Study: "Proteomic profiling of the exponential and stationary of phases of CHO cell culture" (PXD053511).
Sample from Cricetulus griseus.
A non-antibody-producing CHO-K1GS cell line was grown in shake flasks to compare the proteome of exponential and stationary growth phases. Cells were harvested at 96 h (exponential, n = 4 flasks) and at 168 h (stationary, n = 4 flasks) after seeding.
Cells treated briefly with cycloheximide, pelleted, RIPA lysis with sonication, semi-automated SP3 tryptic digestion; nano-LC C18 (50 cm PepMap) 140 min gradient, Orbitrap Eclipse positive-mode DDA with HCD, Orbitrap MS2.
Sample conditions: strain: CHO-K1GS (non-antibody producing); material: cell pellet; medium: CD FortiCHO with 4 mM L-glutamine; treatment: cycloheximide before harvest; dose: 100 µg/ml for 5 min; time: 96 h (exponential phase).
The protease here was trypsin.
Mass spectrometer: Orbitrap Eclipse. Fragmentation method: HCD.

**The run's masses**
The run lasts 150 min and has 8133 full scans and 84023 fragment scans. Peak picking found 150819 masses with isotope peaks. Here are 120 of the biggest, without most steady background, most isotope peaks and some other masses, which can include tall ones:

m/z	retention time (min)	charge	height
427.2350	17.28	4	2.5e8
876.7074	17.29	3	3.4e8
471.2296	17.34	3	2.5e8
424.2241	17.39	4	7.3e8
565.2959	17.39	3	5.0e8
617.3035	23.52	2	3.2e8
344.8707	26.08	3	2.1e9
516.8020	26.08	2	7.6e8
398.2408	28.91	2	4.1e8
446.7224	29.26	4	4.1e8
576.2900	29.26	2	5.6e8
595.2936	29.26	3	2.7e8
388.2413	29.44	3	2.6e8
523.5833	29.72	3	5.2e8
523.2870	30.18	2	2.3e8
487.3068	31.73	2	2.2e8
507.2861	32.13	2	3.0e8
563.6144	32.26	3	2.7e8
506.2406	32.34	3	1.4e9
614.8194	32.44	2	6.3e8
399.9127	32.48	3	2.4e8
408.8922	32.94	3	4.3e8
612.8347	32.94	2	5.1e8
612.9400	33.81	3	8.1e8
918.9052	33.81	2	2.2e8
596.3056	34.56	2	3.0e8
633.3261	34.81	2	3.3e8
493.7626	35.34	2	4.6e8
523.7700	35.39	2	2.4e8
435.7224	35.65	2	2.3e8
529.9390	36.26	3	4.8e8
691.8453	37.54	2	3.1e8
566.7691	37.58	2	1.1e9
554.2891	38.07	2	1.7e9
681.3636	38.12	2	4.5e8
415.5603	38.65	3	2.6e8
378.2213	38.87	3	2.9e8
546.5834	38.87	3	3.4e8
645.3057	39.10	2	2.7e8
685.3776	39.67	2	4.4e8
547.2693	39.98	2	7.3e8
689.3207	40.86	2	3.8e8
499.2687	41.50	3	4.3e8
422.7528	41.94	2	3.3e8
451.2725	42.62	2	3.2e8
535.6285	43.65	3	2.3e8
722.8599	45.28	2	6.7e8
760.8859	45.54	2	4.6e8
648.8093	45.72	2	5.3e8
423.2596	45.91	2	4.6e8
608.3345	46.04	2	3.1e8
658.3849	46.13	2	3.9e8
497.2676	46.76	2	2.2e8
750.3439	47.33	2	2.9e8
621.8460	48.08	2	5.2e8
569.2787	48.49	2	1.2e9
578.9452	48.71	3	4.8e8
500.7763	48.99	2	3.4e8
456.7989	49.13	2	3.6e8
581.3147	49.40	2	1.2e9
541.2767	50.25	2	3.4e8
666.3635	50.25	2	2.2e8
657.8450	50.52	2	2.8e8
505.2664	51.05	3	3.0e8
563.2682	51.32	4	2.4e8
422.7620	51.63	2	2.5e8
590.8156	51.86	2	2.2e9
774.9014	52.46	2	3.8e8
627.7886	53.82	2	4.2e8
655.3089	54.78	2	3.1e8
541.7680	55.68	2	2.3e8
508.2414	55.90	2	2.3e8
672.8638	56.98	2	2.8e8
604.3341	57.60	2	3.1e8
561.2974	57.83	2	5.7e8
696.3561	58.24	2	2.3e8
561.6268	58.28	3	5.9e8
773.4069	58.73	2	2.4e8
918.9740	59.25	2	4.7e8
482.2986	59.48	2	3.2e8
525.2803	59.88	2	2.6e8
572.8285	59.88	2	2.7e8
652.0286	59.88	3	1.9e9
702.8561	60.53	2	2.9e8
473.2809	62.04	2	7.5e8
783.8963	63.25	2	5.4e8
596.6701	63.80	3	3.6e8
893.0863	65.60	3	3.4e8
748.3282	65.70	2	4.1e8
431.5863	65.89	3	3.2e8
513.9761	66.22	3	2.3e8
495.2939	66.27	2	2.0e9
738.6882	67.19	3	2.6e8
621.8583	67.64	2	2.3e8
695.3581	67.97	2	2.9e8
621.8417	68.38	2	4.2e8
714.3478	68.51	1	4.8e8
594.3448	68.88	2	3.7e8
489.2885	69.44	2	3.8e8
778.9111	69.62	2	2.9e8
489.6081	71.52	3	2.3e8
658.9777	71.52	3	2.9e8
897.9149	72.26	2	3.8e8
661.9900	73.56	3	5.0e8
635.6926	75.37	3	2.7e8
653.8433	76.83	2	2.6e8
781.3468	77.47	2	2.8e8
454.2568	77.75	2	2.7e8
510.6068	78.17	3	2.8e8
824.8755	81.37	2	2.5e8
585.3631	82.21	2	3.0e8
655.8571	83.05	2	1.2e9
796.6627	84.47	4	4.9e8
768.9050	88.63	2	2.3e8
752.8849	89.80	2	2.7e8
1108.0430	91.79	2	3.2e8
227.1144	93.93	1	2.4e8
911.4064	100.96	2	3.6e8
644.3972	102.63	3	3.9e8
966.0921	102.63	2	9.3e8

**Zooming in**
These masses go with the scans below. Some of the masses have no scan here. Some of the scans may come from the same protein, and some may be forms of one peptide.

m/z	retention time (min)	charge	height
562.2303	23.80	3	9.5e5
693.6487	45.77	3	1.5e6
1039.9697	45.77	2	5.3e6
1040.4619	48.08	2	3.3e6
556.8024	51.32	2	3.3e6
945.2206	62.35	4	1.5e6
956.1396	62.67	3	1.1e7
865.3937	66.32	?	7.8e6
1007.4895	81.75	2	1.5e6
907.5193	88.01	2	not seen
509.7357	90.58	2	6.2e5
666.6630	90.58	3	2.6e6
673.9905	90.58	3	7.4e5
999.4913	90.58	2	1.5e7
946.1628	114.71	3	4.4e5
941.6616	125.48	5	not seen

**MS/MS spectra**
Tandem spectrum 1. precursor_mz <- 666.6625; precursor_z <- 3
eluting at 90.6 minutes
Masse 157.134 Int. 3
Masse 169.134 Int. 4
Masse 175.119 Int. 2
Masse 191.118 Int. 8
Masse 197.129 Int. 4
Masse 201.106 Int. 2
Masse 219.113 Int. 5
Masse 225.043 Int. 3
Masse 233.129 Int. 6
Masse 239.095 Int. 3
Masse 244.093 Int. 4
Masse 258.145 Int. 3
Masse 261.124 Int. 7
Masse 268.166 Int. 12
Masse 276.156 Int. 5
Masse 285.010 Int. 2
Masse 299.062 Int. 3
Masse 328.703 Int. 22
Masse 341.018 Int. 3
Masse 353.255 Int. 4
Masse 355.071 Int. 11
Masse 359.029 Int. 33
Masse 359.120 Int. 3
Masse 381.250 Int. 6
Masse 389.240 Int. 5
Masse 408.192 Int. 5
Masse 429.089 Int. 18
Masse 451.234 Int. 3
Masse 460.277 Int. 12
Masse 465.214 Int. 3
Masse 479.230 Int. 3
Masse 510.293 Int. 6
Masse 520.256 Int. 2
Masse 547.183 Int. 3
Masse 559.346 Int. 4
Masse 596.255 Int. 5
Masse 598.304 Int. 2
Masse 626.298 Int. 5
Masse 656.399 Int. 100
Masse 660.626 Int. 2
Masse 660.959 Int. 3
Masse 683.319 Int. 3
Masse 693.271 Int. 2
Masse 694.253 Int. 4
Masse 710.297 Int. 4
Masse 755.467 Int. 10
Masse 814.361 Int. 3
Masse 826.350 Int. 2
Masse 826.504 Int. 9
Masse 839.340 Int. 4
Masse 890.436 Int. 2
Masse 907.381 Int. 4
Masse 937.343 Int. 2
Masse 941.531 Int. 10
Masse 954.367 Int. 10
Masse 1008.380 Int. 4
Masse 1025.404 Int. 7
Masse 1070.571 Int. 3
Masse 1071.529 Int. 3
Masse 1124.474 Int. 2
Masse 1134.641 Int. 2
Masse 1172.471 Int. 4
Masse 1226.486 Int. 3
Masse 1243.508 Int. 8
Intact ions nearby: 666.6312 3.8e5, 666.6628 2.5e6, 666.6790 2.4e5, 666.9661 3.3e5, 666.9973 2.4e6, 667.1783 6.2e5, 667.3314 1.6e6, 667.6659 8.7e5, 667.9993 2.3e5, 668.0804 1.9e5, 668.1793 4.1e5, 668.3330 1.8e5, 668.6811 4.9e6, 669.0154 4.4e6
Fragment ions:
276.156  y2
389.240  y3
460.277  y4
559.346  y5
656.399  y6
328.703  y6(2+)
755.467  y7
826.504  y8
941.531  y9
1070.571  y10
890.436  y16(2+)
219.113  b2
479.230  b4
626.298  b5
683.319  b6
814.361  b7
1172.471  b10
1243.508  b11
258.145  y2-H2O
1226.486  b11-NH3
191.118  a2
451.234  a4
598.304  a5
169.134  internal VP-CO
197.129  internal VP
233.129  internal PY-CO
244.093  internal NE
261.124  internal PY
268.166  internal AVP
359.120  internal NED
381.250  internal PVAI
408.192  internal PYF
465.214  internal PYFG
510.293  internal PVAIE
596.255  internal PYFGM
710.297  internal PYFGMN
ID: FAPYFGMNEDAVPVAIEK
Certainty: high, 99%
Source protein: Carboxylic ester hydrolase (LOC100769145, A0A9J7FJ68)

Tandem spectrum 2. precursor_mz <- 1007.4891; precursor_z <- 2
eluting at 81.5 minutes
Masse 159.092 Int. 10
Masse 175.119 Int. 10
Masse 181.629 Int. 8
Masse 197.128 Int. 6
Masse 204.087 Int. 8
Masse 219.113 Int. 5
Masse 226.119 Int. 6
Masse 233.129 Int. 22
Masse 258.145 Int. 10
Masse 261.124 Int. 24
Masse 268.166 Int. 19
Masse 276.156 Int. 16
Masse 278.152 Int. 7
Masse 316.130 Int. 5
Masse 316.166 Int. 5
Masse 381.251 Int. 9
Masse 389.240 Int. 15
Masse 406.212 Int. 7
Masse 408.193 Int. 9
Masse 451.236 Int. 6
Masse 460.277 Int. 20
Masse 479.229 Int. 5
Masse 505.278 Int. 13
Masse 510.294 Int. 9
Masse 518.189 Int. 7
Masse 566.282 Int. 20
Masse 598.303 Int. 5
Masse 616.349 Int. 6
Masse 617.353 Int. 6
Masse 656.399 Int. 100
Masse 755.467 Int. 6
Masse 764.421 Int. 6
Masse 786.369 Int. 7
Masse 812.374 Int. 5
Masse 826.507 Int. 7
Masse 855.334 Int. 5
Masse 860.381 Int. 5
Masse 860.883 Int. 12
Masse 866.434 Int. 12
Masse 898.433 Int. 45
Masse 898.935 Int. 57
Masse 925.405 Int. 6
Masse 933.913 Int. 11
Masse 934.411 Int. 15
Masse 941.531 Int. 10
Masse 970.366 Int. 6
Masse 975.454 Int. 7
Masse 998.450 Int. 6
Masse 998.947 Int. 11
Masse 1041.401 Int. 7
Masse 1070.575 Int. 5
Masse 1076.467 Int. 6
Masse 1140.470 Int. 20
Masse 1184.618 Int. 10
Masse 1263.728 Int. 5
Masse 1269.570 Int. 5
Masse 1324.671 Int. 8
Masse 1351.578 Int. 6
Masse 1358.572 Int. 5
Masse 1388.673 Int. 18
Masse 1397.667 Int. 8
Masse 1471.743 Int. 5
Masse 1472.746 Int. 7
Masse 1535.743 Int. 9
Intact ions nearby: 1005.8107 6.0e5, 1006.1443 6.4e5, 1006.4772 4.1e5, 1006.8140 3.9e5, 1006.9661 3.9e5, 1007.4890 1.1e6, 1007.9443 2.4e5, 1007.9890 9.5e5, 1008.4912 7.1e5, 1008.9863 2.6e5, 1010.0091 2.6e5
Compared with scan 1, this peptide measures about 16.00 Da heavier. Shared peaks include that scan's y2, y3, y4, y6, y7, y8, y9 and y10. Shifted by that mass, divided by the ion's charge: that scan's y16(2+) to 898.433.
Fragment ions:
276.156  y2
389.240  y3
460.277  y4
656.399  y6
755.467  y7
826.507  y8
941.531  y9
1070.575  y10
1184.618  y11
1388.673  y13
1535.743  y14
898.433  y16(2+)
219.113  b2
316.166  b3
479.229  b4
1358.572  b12
258.145  y2-H2O
1324.671  y13-CH4SO
1471.743  y14-CH4SO
866.434  y16-CH4SO(2+)
451.236  a4
268.166  internal AVP
381.251  internal PVAI
408.193  internal PYF
510.294  internal PVAIE
898.935  y16(2+) iso1
1472.746  y14-CH4SO iso1
ID: FAPYFGM(+15.99)NEDAVPVAIEK
Certainty: high, 99%
Source protein: Carboxylic ester hydrolase (LOC100769145, A0A9J7FJ68)

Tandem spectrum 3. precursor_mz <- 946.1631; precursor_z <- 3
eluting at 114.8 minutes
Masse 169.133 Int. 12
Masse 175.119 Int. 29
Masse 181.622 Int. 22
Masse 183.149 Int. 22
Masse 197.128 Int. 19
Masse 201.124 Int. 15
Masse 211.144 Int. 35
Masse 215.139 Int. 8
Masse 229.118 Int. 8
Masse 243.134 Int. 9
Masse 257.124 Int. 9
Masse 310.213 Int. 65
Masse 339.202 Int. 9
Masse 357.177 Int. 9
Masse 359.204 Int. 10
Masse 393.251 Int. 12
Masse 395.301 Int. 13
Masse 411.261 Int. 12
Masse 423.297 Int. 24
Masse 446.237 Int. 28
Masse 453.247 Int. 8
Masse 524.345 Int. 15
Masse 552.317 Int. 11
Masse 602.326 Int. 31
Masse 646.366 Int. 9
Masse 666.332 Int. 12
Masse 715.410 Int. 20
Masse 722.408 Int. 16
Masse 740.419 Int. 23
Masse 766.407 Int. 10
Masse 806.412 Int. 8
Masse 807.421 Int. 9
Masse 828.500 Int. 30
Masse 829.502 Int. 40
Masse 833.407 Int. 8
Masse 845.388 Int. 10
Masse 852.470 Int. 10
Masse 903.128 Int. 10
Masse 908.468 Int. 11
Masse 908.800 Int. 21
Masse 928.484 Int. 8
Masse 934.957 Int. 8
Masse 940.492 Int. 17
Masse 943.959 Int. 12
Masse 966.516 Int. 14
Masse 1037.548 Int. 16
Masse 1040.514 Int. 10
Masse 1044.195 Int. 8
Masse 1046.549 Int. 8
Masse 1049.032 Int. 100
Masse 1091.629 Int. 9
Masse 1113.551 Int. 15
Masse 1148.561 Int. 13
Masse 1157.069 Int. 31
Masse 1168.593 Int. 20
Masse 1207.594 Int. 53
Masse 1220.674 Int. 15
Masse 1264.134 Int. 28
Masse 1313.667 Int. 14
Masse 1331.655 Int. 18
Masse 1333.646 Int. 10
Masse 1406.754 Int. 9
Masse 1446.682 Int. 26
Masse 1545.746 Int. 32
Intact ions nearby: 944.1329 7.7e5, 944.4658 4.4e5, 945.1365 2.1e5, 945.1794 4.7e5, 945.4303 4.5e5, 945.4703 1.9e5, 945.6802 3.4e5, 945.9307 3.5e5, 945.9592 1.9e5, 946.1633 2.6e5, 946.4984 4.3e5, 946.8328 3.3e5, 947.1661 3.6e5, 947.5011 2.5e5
Fragment ions:
175.119  y1
359.204  y3
446.237  y4
602.326  y6
715.410  y7
852.470  y8
966.516  y9
1037.548  y10
1168.593  y11
1331.655  y12
666.332  y12(2+)
1446.682  y13
1545.746  y14
943.959  y17(2+)
1049.032  y19(2+)
1113.551  y20(2+)
1157.069  y21(2+)
1207.594  y22(2+)
1264.134  y23(2+)
1313.667  y24(2+)
908.468  y25(3+)
211.144  b2
310.213  b3
423.297  b4
524.345  b5
740.419  b7
934.957  y17-H2O(2+)
1040.514  y19-NH3(2+)
1148.561  y21-NH3(2+)
722.408  b7-H2O
183.149  a2
395.301  a4
940.492  prec-NH3(3+)
169.133  internal PV-CO
197.128  internal PV
215.139  internal LT
339.202  internal PLQ
411.261  internal PVLT
453.247  internal PLQN
552.317  internal PLQNV
908.800  y25(3+) iso1
ID: LPVLTSEPLQNVVDYMANHLGVSPSR
Certainty: high, 99%
Source protein: NFATC2-interacting protein (Nfatc2ip, G3I7M7)

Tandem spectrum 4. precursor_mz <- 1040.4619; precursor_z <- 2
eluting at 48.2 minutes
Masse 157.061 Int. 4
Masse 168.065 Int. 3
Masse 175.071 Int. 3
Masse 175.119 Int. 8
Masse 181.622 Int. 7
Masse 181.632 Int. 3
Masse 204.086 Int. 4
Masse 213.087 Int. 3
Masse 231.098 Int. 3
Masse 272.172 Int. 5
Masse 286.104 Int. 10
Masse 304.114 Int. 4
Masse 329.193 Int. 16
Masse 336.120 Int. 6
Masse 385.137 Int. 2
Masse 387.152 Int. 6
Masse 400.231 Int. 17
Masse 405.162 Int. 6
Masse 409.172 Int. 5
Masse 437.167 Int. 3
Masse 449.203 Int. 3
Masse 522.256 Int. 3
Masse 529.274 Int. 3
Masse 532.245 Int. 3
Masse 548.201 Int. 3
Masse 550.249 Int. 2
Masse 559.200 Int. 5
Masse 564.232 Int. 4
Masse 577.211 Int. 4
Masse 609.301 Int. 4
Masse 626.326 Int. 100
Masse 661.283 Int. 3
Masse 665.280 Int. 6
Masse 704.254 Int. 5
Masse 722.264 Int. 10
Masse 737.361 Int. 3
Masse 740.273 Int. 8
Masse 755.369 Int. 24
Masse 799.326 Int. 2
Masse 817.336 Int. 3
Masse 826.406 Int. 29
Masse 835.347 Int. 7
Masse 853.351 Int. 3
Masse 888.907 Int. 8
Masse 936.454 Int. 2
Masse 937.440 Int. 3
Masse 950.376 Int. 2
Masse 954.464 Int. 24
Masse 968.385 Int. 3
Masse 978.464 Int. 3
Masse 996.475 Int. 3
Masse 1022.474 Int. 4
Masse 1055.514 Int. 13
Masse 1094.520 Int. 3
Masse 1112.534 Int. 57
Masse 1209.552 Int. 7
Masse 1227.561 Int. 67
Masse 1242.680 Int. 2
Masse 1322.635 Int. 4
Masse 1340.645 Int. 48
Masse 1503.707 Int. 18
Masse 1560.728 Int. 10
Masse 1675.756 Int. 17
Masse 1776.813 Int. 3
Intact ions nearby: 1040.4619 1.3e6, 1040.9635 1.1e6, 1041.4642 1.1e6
Fragment ions:
175.119  y1
272.172  y2
329.193  y3
400.231  y4
529.274  y5
626.326  y6
755.369  y7
826.406  y8
954.464  y9
1055.514  y10
1112.534  y11
1227.561  y12
1340.645  y13
1503.707  y14
1560.728  y15
1675.756  y16
1776.813  y17
888.907  y17(2+)
175.071  b2
304.114  b3
405.162  b4
577.211  b6
740.273  b7
853.351  b8
968.385  b9
609.301  y6-NH3
737.361  y7-H2O
936.454  y9-H2O
937.440  y9-NH3
1094.520  y11-H2O
1209.552  y12-H2O
1322.635  y13-H2O
157.061  b2-H2O
286.104  b3-H2O
387.152  b4-H2O
559.200  b6-H2O
722.264  b7-H2O
835.347  b8-H2O
950.376  b9-H2O
213.087  internal ET-H2O
231.098  internal ET
336.120  internal N(+0.98)GY
437.167  internal TN(+0.98)GY
449.203  internal N(+0.98)GYL
ID: SSETN(+0.98)GYLDGTQAEPEAGPR
Certainty: high, 99%
Source protein: Amino acid transporter (I79_003849, G3H125)

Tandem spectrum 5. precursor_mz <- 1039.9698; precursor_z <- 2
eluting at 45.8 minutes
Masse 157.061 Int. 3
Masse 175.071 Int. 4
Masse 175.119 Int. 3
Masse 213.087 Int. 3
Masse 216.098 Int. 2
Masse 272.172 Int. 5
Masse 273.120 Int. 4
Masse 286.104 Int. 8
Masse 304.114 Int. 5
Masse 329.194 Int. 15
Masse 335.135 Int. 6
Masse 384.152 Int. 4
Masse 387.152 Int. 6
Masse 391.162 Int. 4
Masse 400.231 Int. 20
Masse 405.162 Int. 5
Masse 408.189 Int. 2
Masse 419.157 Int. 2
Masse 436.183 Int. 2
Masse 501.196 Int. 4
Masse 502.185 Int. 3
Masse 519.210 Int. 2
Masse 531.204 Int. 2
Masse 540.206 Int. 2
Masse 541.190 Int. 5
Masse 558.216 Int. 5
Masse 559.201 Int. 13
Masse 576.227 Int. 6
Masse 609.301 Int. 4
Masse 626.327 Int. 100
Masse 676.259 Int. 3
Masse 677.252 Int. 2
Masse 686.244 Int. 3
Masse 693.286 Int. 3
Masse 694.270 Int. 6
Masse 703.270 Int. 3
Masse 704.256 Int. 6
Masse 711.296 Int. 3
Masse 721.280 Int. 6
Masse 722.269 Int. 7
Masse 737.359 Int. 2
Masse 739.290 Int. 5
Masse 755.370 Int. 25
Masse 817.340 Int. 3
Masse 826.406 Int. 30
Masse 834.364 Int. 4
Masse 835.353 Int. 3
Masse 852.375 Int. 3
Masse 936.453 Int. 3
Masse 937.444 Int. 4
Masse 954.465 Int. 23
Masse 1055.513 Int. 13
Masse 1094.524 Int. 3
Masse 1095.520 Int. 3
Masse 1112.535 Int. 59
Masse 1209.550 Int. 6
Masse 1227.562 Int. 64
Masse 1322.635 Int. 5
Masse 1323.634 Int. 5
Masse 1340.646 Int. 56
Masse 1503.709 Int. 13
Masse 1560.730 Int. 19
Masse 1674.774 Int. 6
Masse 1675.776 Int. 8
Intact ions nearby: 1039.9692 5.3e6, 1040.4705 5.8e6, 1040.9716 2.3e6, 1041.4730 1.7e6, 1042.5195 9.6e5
Relative to scan 4, the neutral mass is about 0.98 Da lighter. Shared peaks include that scan's y8, y9, y10, y11, y12, y13, y14 and y15. Shifted by that mass: that scan's b6 to 576.227, b7 to 739.290, b8 to 852.375, y16 to 1674.774.
Fragment ions:
175.119  y1
272.172  y2
329.194  y3
400.231  y4
626.327  y6
755.370  y7
826.406  y8
954.465  y9
1055.513  y10
1112.535  y11
1227.562  y12
1340.646  y13
1503.709  y14
1560.730  y15
1674.774  y16
175.071  b2
304.114  b3
405.162  b4
519.210  b5
576.227  b6
739.290  b7
852.375  b8
609.301  y6-NH3
737.359  y7-H2O
936.453  y9-H2O
937.444  y9-NH3
1094.524  y11-H2O
1209.550  y12-H2O
1322.635  y13-H2O
157.061  b2-H2O
286.104  b3-H2O
387.152  b4-H2O
501.196  b5-H2O
558.216  b6-H2O
559.201  b6-NH3
721.280  b7-H2O
722.269  b7-NH3
834.364  b8-H2O
835.353  b8-NH3
711.296  a7
216.098  internal TN
273.120  internal TNG
335.135  internal NGY
436.183  internal TNGY
1095.520  y11-H2O iso1
1323.634  y13-H2O iso1
1675.776  y16 iso1
ID: SSETNGYLDGTQAEPEAGPR
Certainty: high, 99%
Source protein: Amino acid transporter (I79_003849, G3H125)

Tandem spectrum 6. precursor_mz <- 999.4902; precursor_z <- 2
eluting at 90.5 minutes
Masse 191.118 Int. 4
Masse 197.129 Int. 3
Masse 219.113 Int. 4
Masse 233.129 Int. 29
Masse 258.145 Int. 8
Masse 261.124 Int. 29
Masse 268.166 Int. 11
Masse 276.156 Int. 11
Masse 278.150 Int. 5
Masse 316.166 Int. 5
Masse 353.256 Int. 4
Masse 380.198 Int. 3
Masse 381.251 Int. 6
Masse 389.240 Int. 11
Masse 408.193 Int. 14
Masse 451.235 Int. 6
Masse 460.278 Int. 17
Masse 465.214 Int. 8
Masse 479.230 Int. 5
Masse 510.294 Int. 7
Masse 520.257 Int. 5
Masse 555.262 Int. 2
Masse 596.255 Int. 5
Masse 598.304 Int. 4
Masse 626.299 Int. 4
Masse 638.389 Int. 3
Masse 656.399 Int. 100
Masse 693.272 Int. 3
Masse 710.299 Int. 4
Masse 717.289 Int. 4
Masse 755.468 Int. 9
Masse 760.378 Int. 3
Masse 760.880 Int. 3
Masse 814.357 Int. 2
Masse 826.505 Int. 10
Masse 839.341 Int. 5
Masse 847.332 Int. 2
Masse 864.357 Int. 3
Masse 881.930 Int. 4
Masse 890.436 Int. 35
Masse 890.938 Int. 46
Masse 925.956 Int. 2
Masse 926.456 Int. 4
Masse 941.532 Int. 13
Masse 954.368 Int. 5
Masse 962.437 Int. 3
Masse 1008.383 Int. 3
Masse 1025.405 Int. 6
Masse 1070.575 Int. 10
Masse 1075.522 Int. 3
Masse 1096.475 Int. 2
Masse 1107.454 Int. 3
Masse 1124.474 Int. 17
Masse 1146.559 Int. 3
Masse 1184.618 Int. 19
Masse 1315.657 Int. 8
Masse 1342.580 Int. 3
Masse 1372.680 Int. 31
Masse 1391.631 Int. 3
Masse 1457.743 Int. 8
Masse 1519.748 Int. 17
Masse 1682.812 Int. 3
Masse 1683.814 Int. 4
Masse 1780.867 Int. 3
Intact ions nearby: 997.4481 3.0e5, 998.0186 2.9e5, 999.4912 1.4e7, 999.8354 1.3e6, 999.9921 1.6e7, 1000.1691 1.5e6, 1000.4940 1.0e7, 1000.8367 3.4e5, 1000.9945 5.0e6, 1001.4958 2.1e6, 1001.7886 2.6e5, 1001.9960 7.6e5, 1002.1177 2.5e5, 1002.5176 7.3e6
Same neutral mass as scan 1, at another charge and at about the same time. The peaks in common include that scan's y3, y4, y6, y7, y8, y9, y10 and y16(2+).
Fragment ions:
276.156  y2
389.240  y3
460.278  y4
656.399  y6
755.468  y7
826.505  y8
941.532  y9
1070.575  y10
1184.618  y11
1315.657  y12
1372.680  y13
1519.748  y14
760.378  y14(2+)
1682.812  y15
890.436  y16(2+)
925.956  y17(2+)
219.113  b2
316.166  b3
479.230  b4
626.299  b5
814.357  b7
1342.580  b12
258.145  y2-H2O
638.389  y6-H2O
881.930  y16-NH3(2+)
191.118  a2
451.235  a4
598.304  a5
197.129  internal VP
233.129  internal PY-CO
261.124  internal PY
268.166  internal AVP
381.251  internal PVAI
408.193  internal PYF
465.214  internal PYFG
510.294  internal PVAIE
596.255  internal PYFGM
710.299  internal PYFGMN
760.880  y14(2+) iso1
890.938  y16(2+) iso1
926.456  y17(2+) iso1
1683.814  y15 iso1
ID: FAPYFGMNEDAVPVAIEK
Certainty: high, 99%
Source protein: Carboxylic ester hydrolase (LOC100769145, A0A9J7FJ68)
Likely interfering peptide: ADHQPLTEASYVNLPTIALC(+57.02)NTDSPLR (3+), giving y8 962.437, y9 1075.522, y10 1146.559, y13 1457.743

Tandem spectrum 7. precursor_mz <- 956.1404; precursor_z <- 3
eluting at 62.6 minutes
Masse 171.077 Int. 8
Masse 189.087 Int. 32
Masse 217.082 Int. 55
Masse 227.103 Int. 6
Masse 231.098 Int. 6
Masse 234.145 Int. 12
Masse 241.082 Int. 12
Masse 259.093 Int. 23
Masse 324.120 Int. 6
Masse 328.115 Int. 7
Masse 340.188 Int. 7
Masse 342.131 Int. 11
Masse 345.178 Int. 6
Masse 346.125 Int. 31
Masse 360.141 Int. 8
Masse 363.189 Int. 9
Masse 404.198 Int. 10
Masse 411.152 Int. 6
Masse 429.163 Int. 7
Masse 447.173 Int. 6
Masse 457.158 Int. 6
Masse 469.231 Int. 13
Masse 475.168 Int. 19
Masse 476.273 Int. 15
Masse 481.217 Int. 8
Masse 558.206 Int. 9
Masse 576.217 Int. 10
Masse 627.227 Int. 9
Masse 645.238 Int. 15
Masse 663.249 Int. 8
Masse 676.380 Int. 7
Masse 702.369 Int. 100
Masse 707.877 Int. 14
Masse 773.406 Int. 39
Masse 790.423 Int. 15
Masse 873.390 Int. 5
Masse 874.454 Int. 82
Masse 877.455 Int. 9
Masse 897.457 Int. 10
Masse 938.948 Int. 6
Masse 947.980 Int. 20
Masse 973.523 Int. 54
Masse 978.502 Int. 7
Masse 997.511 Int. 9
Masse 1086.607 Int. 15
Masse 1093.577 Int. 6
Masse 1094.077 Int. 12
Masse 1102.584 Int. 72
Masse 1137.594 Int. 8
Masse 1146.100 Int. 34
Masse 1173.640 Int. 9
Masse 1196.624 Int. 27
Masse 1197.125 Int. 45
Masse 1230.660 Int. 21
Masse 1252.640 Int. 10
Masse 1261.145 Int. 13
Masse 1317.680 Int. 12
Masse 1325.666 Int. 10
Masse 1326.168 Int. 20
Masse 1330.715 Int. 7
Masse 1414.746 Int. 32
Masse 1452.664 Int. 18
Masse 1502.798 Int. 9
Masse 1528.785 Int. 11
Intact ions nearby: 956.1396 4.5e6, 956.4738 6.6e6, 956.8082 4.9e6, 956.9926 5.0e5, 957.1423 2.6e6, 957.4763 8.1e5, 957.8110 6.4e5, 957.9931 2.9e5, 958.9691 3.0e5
Fragment ions:
234.145  y2
363.189  y3
476.273  y4
702.369  y6
773.406  y7
874.454  y8
973.523  y9
1086.607  y10
1173.640  y11
1230.660  y12
1414.746  y14
707.877  y14(2+)
1528.785  y15
897.457  y17(2+)
947.980  y18(2+)
997.511  y19(2+)
1102.584  y21(2+)
1146.100  y22(2+)
1196.624  y23(2+)
1261.145  y24(2+)
1325.666  y25(2+)
217.082  b2
346.125  b3
475.168  b4
576.217  b5
663.249  b6
873.390  b8
1452.664  b13
345.178  y3-H2O
1093.577  y21-H2O(2+)
1094.077  y21-NH3(2+)
1137.594  y22-NH3(2+)
1252.640  y24-NH3(2+)
328.115  b3-H2O
457.158  b4-H2O
558.206  b5-H2O
645.238  b6-H2O
189.087  a2
447.173  a4
227.103  internal PE
231.098  internal ET
241.082  internal EE-H2O
259.093  internal EE
340.188  internal PEL
342.131  internal EET-H2O
360.141  internal EET
469.231  internal PELE
481.217  internal THQN
676.380  internal PLVTHQ
1197.125  y23(2+) iso1
1326.168  y25(2+) iso1
ID: SEEETSPLVTHQNPSGSLVTAPELESK
Certainty: high, 99%
Source protein: Amino acid transporter (I79_003849, G3H125)

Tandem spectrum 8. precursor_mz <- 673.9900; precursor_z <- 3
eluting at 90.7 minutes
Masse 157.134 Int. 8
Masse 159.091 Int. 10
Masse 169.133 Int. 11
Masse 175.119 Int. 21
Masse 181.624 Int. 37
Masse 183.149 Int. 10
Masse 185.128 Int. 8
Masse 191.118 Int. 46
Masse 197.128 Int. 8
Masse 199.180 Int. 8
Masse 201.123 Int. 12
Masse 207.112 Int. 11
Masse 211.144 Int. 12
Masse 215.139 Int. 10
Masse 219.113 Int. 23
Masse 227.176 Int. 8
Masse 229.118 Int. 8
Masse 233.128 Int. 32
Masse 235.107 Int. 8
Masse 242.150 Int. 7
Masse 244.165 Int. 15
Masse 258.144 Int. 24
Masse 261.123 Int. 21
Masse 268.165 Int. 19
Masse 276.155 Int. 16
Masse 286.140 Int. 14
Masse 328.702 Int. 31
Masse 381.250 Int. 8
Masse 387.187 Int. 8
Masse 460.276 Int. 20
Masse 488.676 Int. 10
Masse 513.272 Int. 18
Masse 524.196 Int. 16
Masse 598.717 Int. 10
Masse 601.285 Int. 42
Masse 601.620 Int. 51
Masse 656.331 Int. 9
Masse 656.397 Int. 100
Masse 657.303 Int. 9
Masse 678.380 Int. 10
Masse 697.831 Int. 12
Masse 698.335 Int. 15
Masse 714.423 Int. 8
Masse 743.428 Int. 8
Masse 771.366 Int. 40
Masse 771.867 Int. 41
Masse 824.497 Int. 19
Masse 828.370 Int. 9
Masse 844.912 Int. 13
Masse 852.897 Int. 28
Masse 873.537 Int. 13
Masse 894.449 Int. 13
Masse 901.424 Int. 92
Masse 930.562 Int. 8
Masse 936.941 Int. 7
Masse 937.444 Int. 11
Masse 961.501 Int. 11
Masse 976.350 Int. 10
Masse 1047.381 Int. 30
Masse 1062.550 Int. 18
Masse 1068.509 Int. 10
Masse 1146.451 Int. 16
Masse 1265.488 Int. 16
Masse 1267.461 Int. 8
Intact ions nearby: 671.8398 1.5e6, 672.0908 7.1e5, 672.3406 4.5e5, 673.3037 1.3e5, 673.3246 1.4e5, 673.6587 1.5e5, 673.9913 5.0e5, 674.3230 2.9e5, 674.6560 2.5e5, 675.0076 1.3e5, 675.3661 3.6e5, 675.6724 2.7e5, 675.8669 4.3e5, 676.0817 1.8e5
Compared with scan 6, this peptide measures about 21.98 Da heavier. The peaks in common include that scan's b2, y2, y4 and y6. Moved by the same mass, divided by the ion's charge: that scan's y14(2+) to 771.366, y16(2+) to 901.424, y17(2+) to 936.941.
Fragment ions:
276.155  y2
460.276  y4
656.397  y6
328.702  y6(2+)
697.831  y13(2+)
771.366  y14(2+)
852.897  y15(2+)
901.424  y16(2+)
601.285  y16(3+)
936.941  y17(2+)
219.113  b2
1265.488  b11
258.144  y2-H2O
191.118  a2
268.165  internal AVP
286.140  internal DAV
381.250  internal PVAI
601.620  y16(3+) iso1
698.335  y13(2+) iso1
771.867  y14(2+) iso1
937.444  y17(2+) iso1
ID: FAPYFGMNEDAVPVAIEK + a sodium ion in place of a proton (+21.982 Da) (site open)
Certainty: fairly high, 90%
Source protein: Carboxylic ester hydrolase (LOC100769145, A0A9J7FJ68)

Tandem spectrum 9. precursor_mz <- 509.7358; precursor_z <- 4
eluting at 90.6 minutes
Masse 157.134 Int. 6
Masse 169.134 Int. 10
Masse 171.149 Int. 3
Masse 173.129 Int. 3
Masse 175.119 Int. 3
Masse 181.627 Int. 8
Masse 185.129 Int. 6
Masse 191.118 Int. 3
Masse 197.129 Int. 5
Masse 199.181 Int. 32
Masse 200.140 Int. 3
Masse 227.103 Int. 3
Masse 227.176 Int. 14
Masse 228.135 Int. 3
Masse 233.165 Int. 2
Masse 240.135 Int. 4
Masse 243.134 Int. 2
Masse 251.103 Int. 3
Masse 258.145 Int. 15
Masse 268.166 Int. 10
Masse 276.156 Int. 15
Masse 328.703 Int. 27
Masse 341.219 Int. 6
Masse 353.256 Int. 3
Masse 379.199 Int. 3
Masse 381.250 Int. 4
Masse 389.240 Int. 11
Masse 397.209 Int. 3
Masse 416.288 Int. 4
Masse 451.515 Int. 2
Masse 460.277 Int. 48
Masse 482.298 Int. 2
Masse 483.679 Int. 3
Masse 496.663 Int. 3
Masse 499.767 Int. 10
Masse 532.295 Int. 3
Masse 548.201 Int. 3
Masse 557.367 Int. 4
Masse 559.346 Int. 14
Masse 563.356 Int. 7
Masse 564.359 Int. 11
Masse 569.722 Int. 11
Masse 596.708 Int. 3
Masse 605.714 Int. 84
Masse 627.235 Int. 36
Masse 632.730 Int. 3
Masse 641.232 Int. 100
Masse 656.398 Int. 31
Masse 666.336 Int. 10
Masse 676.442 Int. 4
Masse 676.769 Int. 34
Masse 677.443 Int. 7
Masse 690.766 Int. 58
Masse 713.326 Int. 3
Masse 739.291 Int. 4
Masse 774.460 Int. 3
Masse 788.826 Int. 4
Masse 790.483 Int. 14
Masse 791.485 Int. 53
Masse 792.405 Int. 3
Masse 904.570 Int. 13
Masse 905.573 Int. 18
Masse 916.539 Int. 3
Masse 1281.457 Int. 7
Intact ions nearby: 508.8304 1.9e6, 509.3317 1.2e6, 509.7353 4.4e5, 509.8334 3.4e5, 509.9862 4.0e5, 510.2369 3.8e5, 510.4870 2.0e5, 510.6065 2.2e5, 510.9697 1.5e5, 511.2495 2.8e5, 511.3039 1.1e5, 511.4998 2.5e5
Fragment ions:
276.156  y2
389.240  y3
460.277  y4
559.346  y5
656.398  y6
328.703  y6(2+)
1281.457  b11
258.145  y2-H2O
191.118  a2
268.166  internal AVP
381.250  internal PVAI
ID: FAPYFGMNEDAVPVAIEK with a calcium ion in place of two protons (+37.947 Da); the site is not settled
Certainty: low, 40%
Other candidates: other [low, 60%]
Source protein: Carboxylic ester hydrolase (LOC100769145, A0A9J7FJ68), if the peptide is right

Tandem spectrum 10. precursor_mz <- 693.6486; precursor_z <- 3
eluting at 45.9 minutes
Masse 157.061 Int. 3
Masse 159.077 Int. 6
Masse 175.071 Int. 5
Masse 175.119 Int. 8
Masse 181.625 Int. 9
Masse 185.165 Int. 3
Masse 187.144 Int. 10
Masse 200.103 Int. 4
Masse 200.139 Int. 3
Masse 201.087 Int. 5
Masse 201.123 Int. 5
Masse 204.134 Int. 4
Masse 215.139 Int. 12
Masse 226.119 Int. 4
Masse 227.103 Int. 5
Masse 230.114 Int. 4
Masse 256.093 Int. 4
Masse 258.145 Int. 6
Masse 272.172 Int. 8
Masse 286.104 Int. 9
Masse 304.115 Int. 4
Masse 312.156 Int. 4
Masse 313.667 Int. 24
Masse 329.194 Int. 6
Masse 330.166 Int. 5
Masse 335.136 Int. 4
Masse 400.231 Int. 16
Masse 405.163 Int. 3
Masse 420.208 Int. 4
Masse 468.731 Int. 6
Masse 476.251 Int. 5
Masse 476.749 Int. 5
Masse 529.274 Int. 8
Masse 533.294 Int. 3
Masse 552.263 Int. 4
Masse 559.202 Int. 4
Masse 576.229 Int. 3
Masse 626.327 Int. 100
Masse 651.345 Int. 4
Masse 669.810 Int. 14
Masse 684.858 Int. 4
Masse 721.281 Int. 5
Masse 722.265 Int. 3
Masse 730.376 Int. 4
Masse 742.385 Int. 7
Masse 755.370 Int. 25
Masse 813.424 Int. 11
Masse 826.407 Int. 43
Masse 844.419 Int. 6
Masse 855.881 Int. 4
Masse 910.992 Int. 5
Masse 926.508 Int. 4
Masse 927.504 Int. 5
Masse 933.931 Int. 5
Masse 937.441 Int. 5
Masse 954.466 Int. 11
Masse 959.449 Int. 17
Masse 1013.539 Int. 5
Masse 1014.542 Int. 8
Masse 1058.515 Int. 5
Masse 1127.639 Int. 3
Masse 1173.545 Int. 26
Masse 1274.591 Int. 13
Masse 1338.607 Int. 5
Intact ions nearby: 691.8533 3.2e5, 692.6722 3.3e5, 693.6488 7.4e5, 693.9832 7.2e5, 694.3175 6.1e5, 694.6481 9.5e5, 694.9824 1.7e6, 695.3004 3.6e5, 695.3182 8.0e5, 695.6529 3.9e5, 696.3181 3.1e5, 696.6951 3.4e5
The same neutral mass as scan 5, at another charge and at about the same time. The peaks in common include scan 5's y1, y2, y3, y4, y6, y7, y8 and y9.
Fragment ions:
175.119  y1
272.172  y2
329.194  y3
400.231  y4
529.274  y5
626.327  y6
313.667  y6(2+)
755.370  y7
826.407  y8
954.466  y9
175.071  b2
304.115  b3
405.163  b4
576.229  b6
937.441  y9-NH3
468.731  y9-H2O(2+)
157.061  b2-H2O
286.104  b3-H2O
559.202  b6-NH3
721.281  b7-H2O
722.265  b7-NH3
200.103  internal QA
201.087  internal AE
226.119  internal AGP
227.103  internal EP
230.114  internal TQ
335.136  internal NGY
ID: SSETNGYLDGTQAEPEAGPR
Certainty: high, 99%
Source protein: Amino acid transporter (I79_003849, G3H125)
Likely interfering peptide: SAVADKHELLSLASSNHLGK (3+), giving b2 159.077, y2 204.134, b3 258.145, y7 742.385, y8 813.424, y9 926.508, y10 1013.539

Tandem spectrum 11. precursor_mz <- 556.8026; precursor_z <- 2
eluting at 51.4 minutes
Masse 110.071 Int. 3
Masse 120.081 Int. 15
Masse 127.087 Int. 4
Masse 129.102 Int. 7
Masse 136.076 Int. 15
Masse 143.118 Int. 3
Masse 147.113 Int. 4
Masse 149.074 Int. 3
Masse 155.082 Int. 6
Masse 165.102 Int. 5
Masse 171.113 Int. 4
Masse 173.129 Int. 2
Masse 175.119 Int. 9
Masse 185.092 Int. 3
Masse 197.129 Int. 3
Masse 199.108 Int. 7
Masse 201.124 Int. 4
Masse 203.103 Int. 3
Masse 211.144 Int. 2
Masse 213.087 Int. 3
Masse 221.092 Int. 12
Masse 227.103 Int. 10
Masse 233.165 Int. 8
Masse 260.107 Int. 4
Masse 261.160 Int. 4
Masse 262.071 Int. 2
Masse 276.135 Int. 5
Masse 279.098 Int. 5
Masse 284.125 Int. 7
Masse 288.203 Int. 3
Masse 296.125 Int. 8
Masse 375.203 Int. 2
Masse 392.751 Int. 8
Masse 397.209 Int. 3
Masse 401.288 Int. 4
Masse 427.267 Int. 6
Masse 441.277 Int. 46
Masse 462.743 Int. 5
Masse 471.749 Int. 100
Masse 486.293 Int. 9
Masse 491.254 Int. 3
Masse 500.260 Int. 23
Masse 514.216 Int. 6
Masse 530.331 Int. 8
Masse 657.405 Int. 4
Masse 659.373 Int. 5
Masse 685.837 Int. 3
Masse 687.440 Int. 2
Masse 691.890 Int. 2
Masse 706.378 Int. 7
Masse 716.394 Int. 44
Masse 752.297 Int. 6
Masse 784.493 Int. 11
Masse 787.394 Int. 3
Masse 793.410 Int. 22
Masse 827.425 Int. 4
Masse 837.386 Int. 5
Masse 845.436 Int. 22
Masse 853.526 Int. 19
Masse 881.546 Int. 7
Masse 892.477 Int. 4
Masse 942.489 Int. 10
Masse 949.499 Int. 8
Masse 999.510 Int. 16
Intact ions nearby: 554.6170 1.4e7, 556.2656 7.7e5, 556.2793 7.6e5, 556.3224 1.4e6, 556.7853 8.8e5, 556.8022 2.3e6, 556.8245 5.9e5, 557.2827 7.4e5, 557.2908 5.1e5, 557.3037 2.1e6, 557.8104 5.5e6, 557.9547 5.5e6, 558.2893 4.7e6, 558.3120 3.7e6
Fragment ions:
175.119  y1
288.203  y2
401.288  y3
530.331  y4
659.373  y5
716.394  y6
845.436  y7
942.489  y8
471.749  y8(2+)
999.510  y9
500.260  y9(2+)
171.113  b2
397.209  b4
827.425  y7-H2O
462.743  y8-H2O(2+)
491.254  y9-H2O(2+)
143.118  a2
127.087  internal GP-CO
155.082  internal GP
199.108  internal PE-CO
227.103  internal PE
284.125  internal GPE
ID: LGPEGEELIR
Certainty: high, 99%
Source protein: Amino acid transporter (I79_003849, G3H125)

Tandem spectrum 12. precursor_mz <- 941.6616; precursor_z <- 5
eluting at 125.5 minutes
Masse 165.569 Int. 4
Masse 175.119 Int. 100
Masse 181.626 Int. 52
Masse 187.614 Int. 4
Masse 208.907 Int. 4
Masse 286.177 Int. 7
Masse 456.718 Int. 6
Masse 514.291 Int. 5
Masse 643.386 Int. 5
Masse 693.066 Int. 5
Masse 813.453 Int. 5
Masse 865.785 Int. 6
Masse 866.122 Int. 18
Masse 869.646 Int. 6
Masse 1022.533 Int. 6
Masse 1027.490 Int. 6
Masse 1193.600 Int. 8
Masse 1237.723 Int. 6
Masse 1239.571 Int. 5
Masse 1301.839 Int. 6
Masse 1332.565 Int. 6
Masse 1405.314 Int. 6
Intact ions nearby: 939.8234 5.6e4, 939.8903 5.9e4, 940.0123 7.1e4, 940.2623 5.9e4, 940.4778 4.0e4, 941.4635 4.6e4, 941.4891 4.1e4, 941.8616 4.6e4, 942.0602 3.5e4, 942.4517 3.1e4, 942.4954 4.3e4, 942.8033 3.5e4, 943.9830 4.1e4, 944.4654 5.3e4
Fragment ions: no ion series assigned
ID: no reliable match

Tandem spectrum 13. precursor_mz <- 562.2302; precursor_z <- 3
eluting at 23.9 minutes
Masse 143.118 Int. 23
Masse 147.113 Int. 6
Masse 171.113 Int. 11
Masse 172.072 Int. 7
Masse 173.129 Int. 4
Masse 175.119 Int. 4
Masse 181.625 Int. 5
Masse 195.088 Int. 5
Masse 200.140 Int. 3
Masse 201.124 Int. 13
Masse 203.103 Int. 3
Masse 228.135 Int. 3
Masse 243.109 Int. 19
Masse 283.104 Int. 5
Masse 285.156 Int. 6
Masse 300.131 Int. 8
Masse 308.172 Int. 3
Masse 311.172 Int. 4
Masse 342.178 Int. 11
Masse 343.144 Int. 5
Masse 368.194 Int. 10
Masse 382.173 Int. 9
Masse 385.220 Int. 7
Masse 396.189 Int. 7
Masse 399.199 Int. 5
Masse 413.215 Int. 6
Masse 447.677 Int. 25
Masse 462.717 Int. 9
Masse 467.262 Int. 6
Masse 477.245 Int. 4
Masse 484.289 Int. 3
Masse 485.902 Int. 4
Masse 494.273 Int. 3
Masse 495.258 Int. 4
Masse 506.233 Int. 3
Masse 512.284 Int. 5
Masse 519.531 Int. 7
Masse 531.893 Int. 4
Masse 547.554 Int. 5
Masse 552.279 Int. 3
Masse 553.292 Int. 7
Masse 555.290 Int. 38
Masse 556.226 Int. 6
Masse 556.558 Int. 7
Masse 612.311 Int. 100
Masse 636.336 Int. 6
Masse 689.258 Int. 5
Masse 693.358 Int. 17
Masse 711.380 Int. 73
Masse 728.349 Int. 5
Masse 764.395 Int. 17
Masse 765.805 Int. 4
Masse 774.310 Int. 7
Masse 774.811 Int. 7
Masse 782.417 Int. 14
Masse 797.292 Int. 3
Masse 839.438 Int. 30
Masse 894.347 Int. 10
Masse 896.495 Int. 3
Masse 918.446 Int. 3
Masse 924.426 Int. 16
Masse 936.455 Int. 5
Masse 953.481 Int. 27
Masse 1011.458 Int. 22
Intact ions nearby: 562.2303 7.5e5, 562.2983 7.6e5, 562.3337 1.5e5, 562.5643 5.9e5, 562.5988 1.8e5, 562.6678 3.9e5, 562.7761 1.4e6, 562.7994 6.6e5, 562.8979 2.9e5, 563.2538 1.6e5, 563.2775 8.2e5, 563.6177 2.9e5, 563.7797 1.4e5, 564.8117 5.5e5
Fragment ions: no ion series assigned
ID: no reliable match
Part of the spectrum fits: ISC(+57.02)AGPQTYK (2+), giving y1 147.113, b2 201.124, y5 636.336, y6 693.358, y7 764.395, y8 924.426, y9 1011.458

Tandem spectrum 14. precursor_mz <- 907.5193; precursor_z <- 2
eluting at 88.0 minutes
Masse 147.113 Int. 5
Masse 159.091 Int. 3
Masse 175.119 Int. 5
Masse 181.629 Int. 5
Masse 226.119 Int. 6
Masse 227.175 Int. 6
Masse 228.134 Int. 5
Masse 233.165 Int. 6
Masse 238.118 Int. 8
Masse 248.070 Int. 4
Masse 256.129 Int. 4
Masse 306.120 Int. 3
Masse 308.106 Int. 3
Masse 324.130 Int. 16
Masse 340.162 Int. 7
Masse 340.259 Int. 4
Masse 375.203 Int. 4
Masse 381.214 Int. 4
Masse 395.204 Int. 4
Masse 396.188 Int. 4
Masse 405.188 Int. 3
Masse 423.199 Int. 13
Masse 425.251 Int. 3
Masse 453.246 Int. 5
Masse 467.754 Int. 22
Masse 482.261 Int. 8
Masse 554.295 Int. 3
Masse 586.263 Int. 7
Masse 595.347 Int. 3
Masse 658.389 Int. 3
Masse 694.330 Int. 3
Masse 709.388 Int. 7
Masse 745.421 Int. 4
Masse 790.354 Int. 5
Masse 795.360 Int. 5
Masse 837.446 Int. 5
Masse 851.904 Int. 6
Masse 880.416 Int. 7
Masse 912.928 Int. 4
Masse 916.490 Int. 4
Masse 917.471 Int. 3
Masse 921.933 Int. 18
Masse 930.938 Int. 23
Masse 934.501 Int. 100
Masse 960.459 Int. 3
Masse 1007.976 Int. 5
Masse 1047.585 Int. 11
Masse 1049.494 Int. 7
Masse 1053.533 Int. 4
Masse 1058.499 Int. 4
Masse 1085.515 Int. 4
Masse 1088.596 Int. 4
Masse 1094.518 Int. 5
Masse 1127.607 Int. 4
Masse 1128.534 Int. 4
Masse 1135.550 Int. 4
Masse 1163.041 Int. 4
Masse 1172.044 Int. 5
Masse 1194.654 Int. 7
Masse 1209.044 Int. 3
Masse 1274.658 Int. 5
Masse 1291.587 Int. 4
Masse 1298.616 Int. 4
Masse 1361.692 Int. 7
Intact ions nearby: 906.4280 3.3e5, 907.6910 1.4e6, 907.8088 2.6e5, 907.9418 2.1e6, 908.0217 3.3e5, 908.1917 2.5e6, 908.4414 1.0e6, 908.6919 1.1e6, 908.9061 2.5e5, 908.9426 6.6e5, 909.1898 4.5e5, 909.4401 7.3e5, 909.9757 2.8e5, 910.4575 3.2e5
Fragment ions:
175.119  y1
658.389  y6
745.421  y7
1088.596  y10
1274.658  y12
1361.692  y13
227.175  b2
340.259  b3
ID: ILLLSGETELSPTATLR
Certainty: fairly high, 90%
Source protein: NFATC2-interacting protein (Nfatc2ip, G3I7M7)
Likely interfering peptide: EGHVYGFGLSNYHQLGTPGTASC(+57.02)FIPQNLTSFK (4+), giving y1 147.113, b3 324.130, y3 381.214, b4 423.199, y4 482.261, b5 586.263, y5 595.347, y6 709.388, b7 790.354, y7 837.446, y8 934.501, b9 960.459, y9 1047.585, y10 1194.654

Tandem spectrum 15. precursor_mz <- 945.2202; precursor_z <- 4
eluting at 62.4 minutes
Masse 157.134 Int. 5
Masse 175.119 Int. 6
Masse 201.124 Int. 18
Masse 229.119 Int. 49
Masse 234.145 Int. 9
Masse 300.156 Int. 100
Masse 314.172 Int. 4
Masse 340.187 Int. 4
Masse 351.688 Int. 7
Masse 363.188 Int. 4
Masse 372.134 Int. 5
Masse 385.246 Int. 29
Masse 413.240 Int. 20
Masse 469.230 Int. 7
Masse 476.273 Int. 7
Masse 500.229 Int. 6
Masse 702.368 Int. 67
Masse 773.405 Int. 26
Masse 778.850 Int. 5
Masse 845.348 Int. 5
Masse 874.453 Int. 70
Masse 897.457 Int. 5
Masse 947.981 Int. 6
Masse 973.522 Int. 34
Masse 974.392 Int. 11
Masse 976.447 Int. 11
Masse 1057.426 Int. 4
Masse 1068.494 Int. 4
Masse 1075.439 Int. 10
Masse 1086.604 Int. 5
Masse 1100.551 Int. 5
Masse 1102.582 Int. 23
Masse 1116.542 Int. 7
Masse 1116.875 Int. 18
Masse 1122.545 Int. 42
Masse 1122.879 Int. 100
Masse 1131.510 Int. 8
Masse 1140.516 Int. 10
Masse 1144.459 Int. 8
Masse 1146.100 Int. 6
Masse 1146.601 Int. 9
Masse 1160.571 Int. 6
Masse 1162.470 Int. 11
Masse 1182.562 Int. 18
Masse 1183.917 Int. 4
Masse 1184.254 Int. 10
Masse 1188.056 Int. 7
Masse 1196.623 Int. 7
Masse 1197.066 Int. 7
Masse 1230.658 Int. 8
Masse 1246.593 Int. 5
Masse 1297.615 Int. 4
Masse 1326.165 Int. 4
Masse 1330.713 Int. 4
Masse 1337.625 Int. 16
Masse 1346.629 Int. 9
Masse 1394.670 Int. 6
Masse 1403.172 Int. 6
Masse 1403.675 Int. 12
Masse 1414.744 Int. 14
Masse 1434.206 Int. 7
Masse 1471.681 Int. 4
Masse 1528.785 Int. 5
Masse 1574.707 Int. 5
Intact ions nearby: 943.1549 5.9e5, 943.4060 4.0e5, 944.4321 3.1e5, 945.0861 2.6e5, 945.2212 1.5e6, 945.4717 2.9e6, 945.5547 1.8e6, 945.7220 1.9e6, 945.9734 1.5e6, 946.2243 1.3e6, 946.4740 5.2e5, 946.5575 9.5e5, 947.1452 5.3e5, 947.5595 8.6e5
Against scan 7, this peptide measures about 911.45 Da heavier. The peaks in common include that scan's y12, y14, y15, y17(2+), y18(2+), y21(2+), y22(2+) and y23(2+). Moved by the same mass: scan 7's b6 to 1574.707 (b14 here).
Fragment ions:
234.145  y2
363.188  y3
476.273  y4
702.368  y6
351.688  y6(2+)
773.405  y7
874.453  y8
973.522  y9
1086.604  y10
1230.658  y12
1414.744  y14
1528.785  y15
897.457  y17(2+)
947.981  y18(2+)
1102.582  y21(2+)
1146.100  y22(2+)
1196.623  y23(2+)
1122.545  y31(3+)
1183.917  y33(3+)
229.119  b2
300.156  b3
413.240  b4
1574.707  b14
1182.562  b21(2+)
1346.629  b25(2+)
1403.172  b26(2+)
778.850  b14-H2O(2+)
1116.542  b20-H2O(2+)
1337.625  b25-H2O(2+)
1394.670  b26-NH3(2+)
201.124  a2
385.246  a4
314.172  internal EAI
340.187  internal PEL
372.134  internal PNC(+57.02)
469.230  internal PELE
500.229  internal PNC(+57.02)K
1122.879  y31(3+) iso1
1146.601  y22(2+) iso1
1184.254  y33(3+) iso1
1403.675  b26(2+) iso1
ID: VEAIPNC(+57.02)KSEEETSPLVTHQNPSGSLVTAPELESK
Certainty: high, 99%
Source protein: Amino acid transporter (I79_003849, G3H125)

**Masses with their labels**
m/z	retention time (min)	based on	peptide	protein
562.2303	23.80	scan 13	unlabelled	-
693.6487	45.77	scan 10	SSETNGYLDGTQAEPEAGPR	Amino acid transporter (G3H125)
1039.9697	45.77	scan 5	SSETNGYLDGTQAEPEAGPR	Amino acid transporter (G3H125)
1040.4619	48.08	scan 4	SSETN(+0.98)GYLDGTQAEPEAGPR	Amino acid transporter (G3H125)
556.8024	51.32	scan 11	LGPEGEELIR	Amino acid transporter (G3H125)
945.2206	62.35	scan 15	VEAIPNC(+57.02)KSEEETSPLVTHQNPSGSLVTAPELESK	Amino acid transporter (G3H125)
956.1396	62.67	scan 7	SEEETSPLVTHQNPSGSLVTAPELESK	Amino acid transporter (G3H125)
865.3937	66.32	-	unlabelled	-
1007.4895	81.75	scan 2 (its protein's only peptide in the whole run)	FAPYFGM(+15.99)NEDAVPVAIEK	Carboxylic ester hydrolase (A0A9J7FJ68) (rests on one peptide)
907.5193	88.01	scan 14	ILLLSGETELSPTATLR	Nfatc2ip
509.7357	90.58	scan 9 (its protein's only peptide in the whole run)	FAPYFGMNEDAVPVAIEK plus a calcium ion in place of two protons (+37.947 Da), site not determined (only a guess)	Carboxylic ester hydrolase (A0A9J7FJ68), if the peptide is right (rests on one peptide)
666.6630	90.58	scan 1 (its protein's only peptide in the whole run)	FAPYFGMNEDAVPVAIEK	Carboxylic ester hydrolase (A0A9J7FJ68) (rests on one peptide)
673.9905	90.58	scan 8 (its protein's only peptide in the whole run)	FAPYFGMNEDAVPVAIEK + a sodium ion in place of a proton (+21.982 Da) (site open)	Carboxylic ester hydrolase (A0A9J7FJ68) (rests on one peptide)
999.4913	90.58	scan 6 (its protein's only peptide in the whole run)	FAPYFGMNEDAVPVAIEK	Carboxylic ester hydrolase (A0A9J7FJ68) (rests on one peptide)
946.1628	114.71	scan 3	LPVLTSEPLQNVVDYMANHLGVSPSR	Nfatc2ip
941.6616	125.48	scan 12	unlabelled	-

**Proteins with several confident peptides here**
- Scans 3 and 14: 2 peptides of NFATC2-interacting protein (Nfatc2ip, G3I7M7). These scans cover residues 274-316 of its 415 residues.
- Scans 4, 5, 7, 10, 11 and 15: 4 peptides of Amino acid transporter (I79_003849, G3H125). These scans cover residues 4-23, 240-249 and 494-528 of its 532 residues.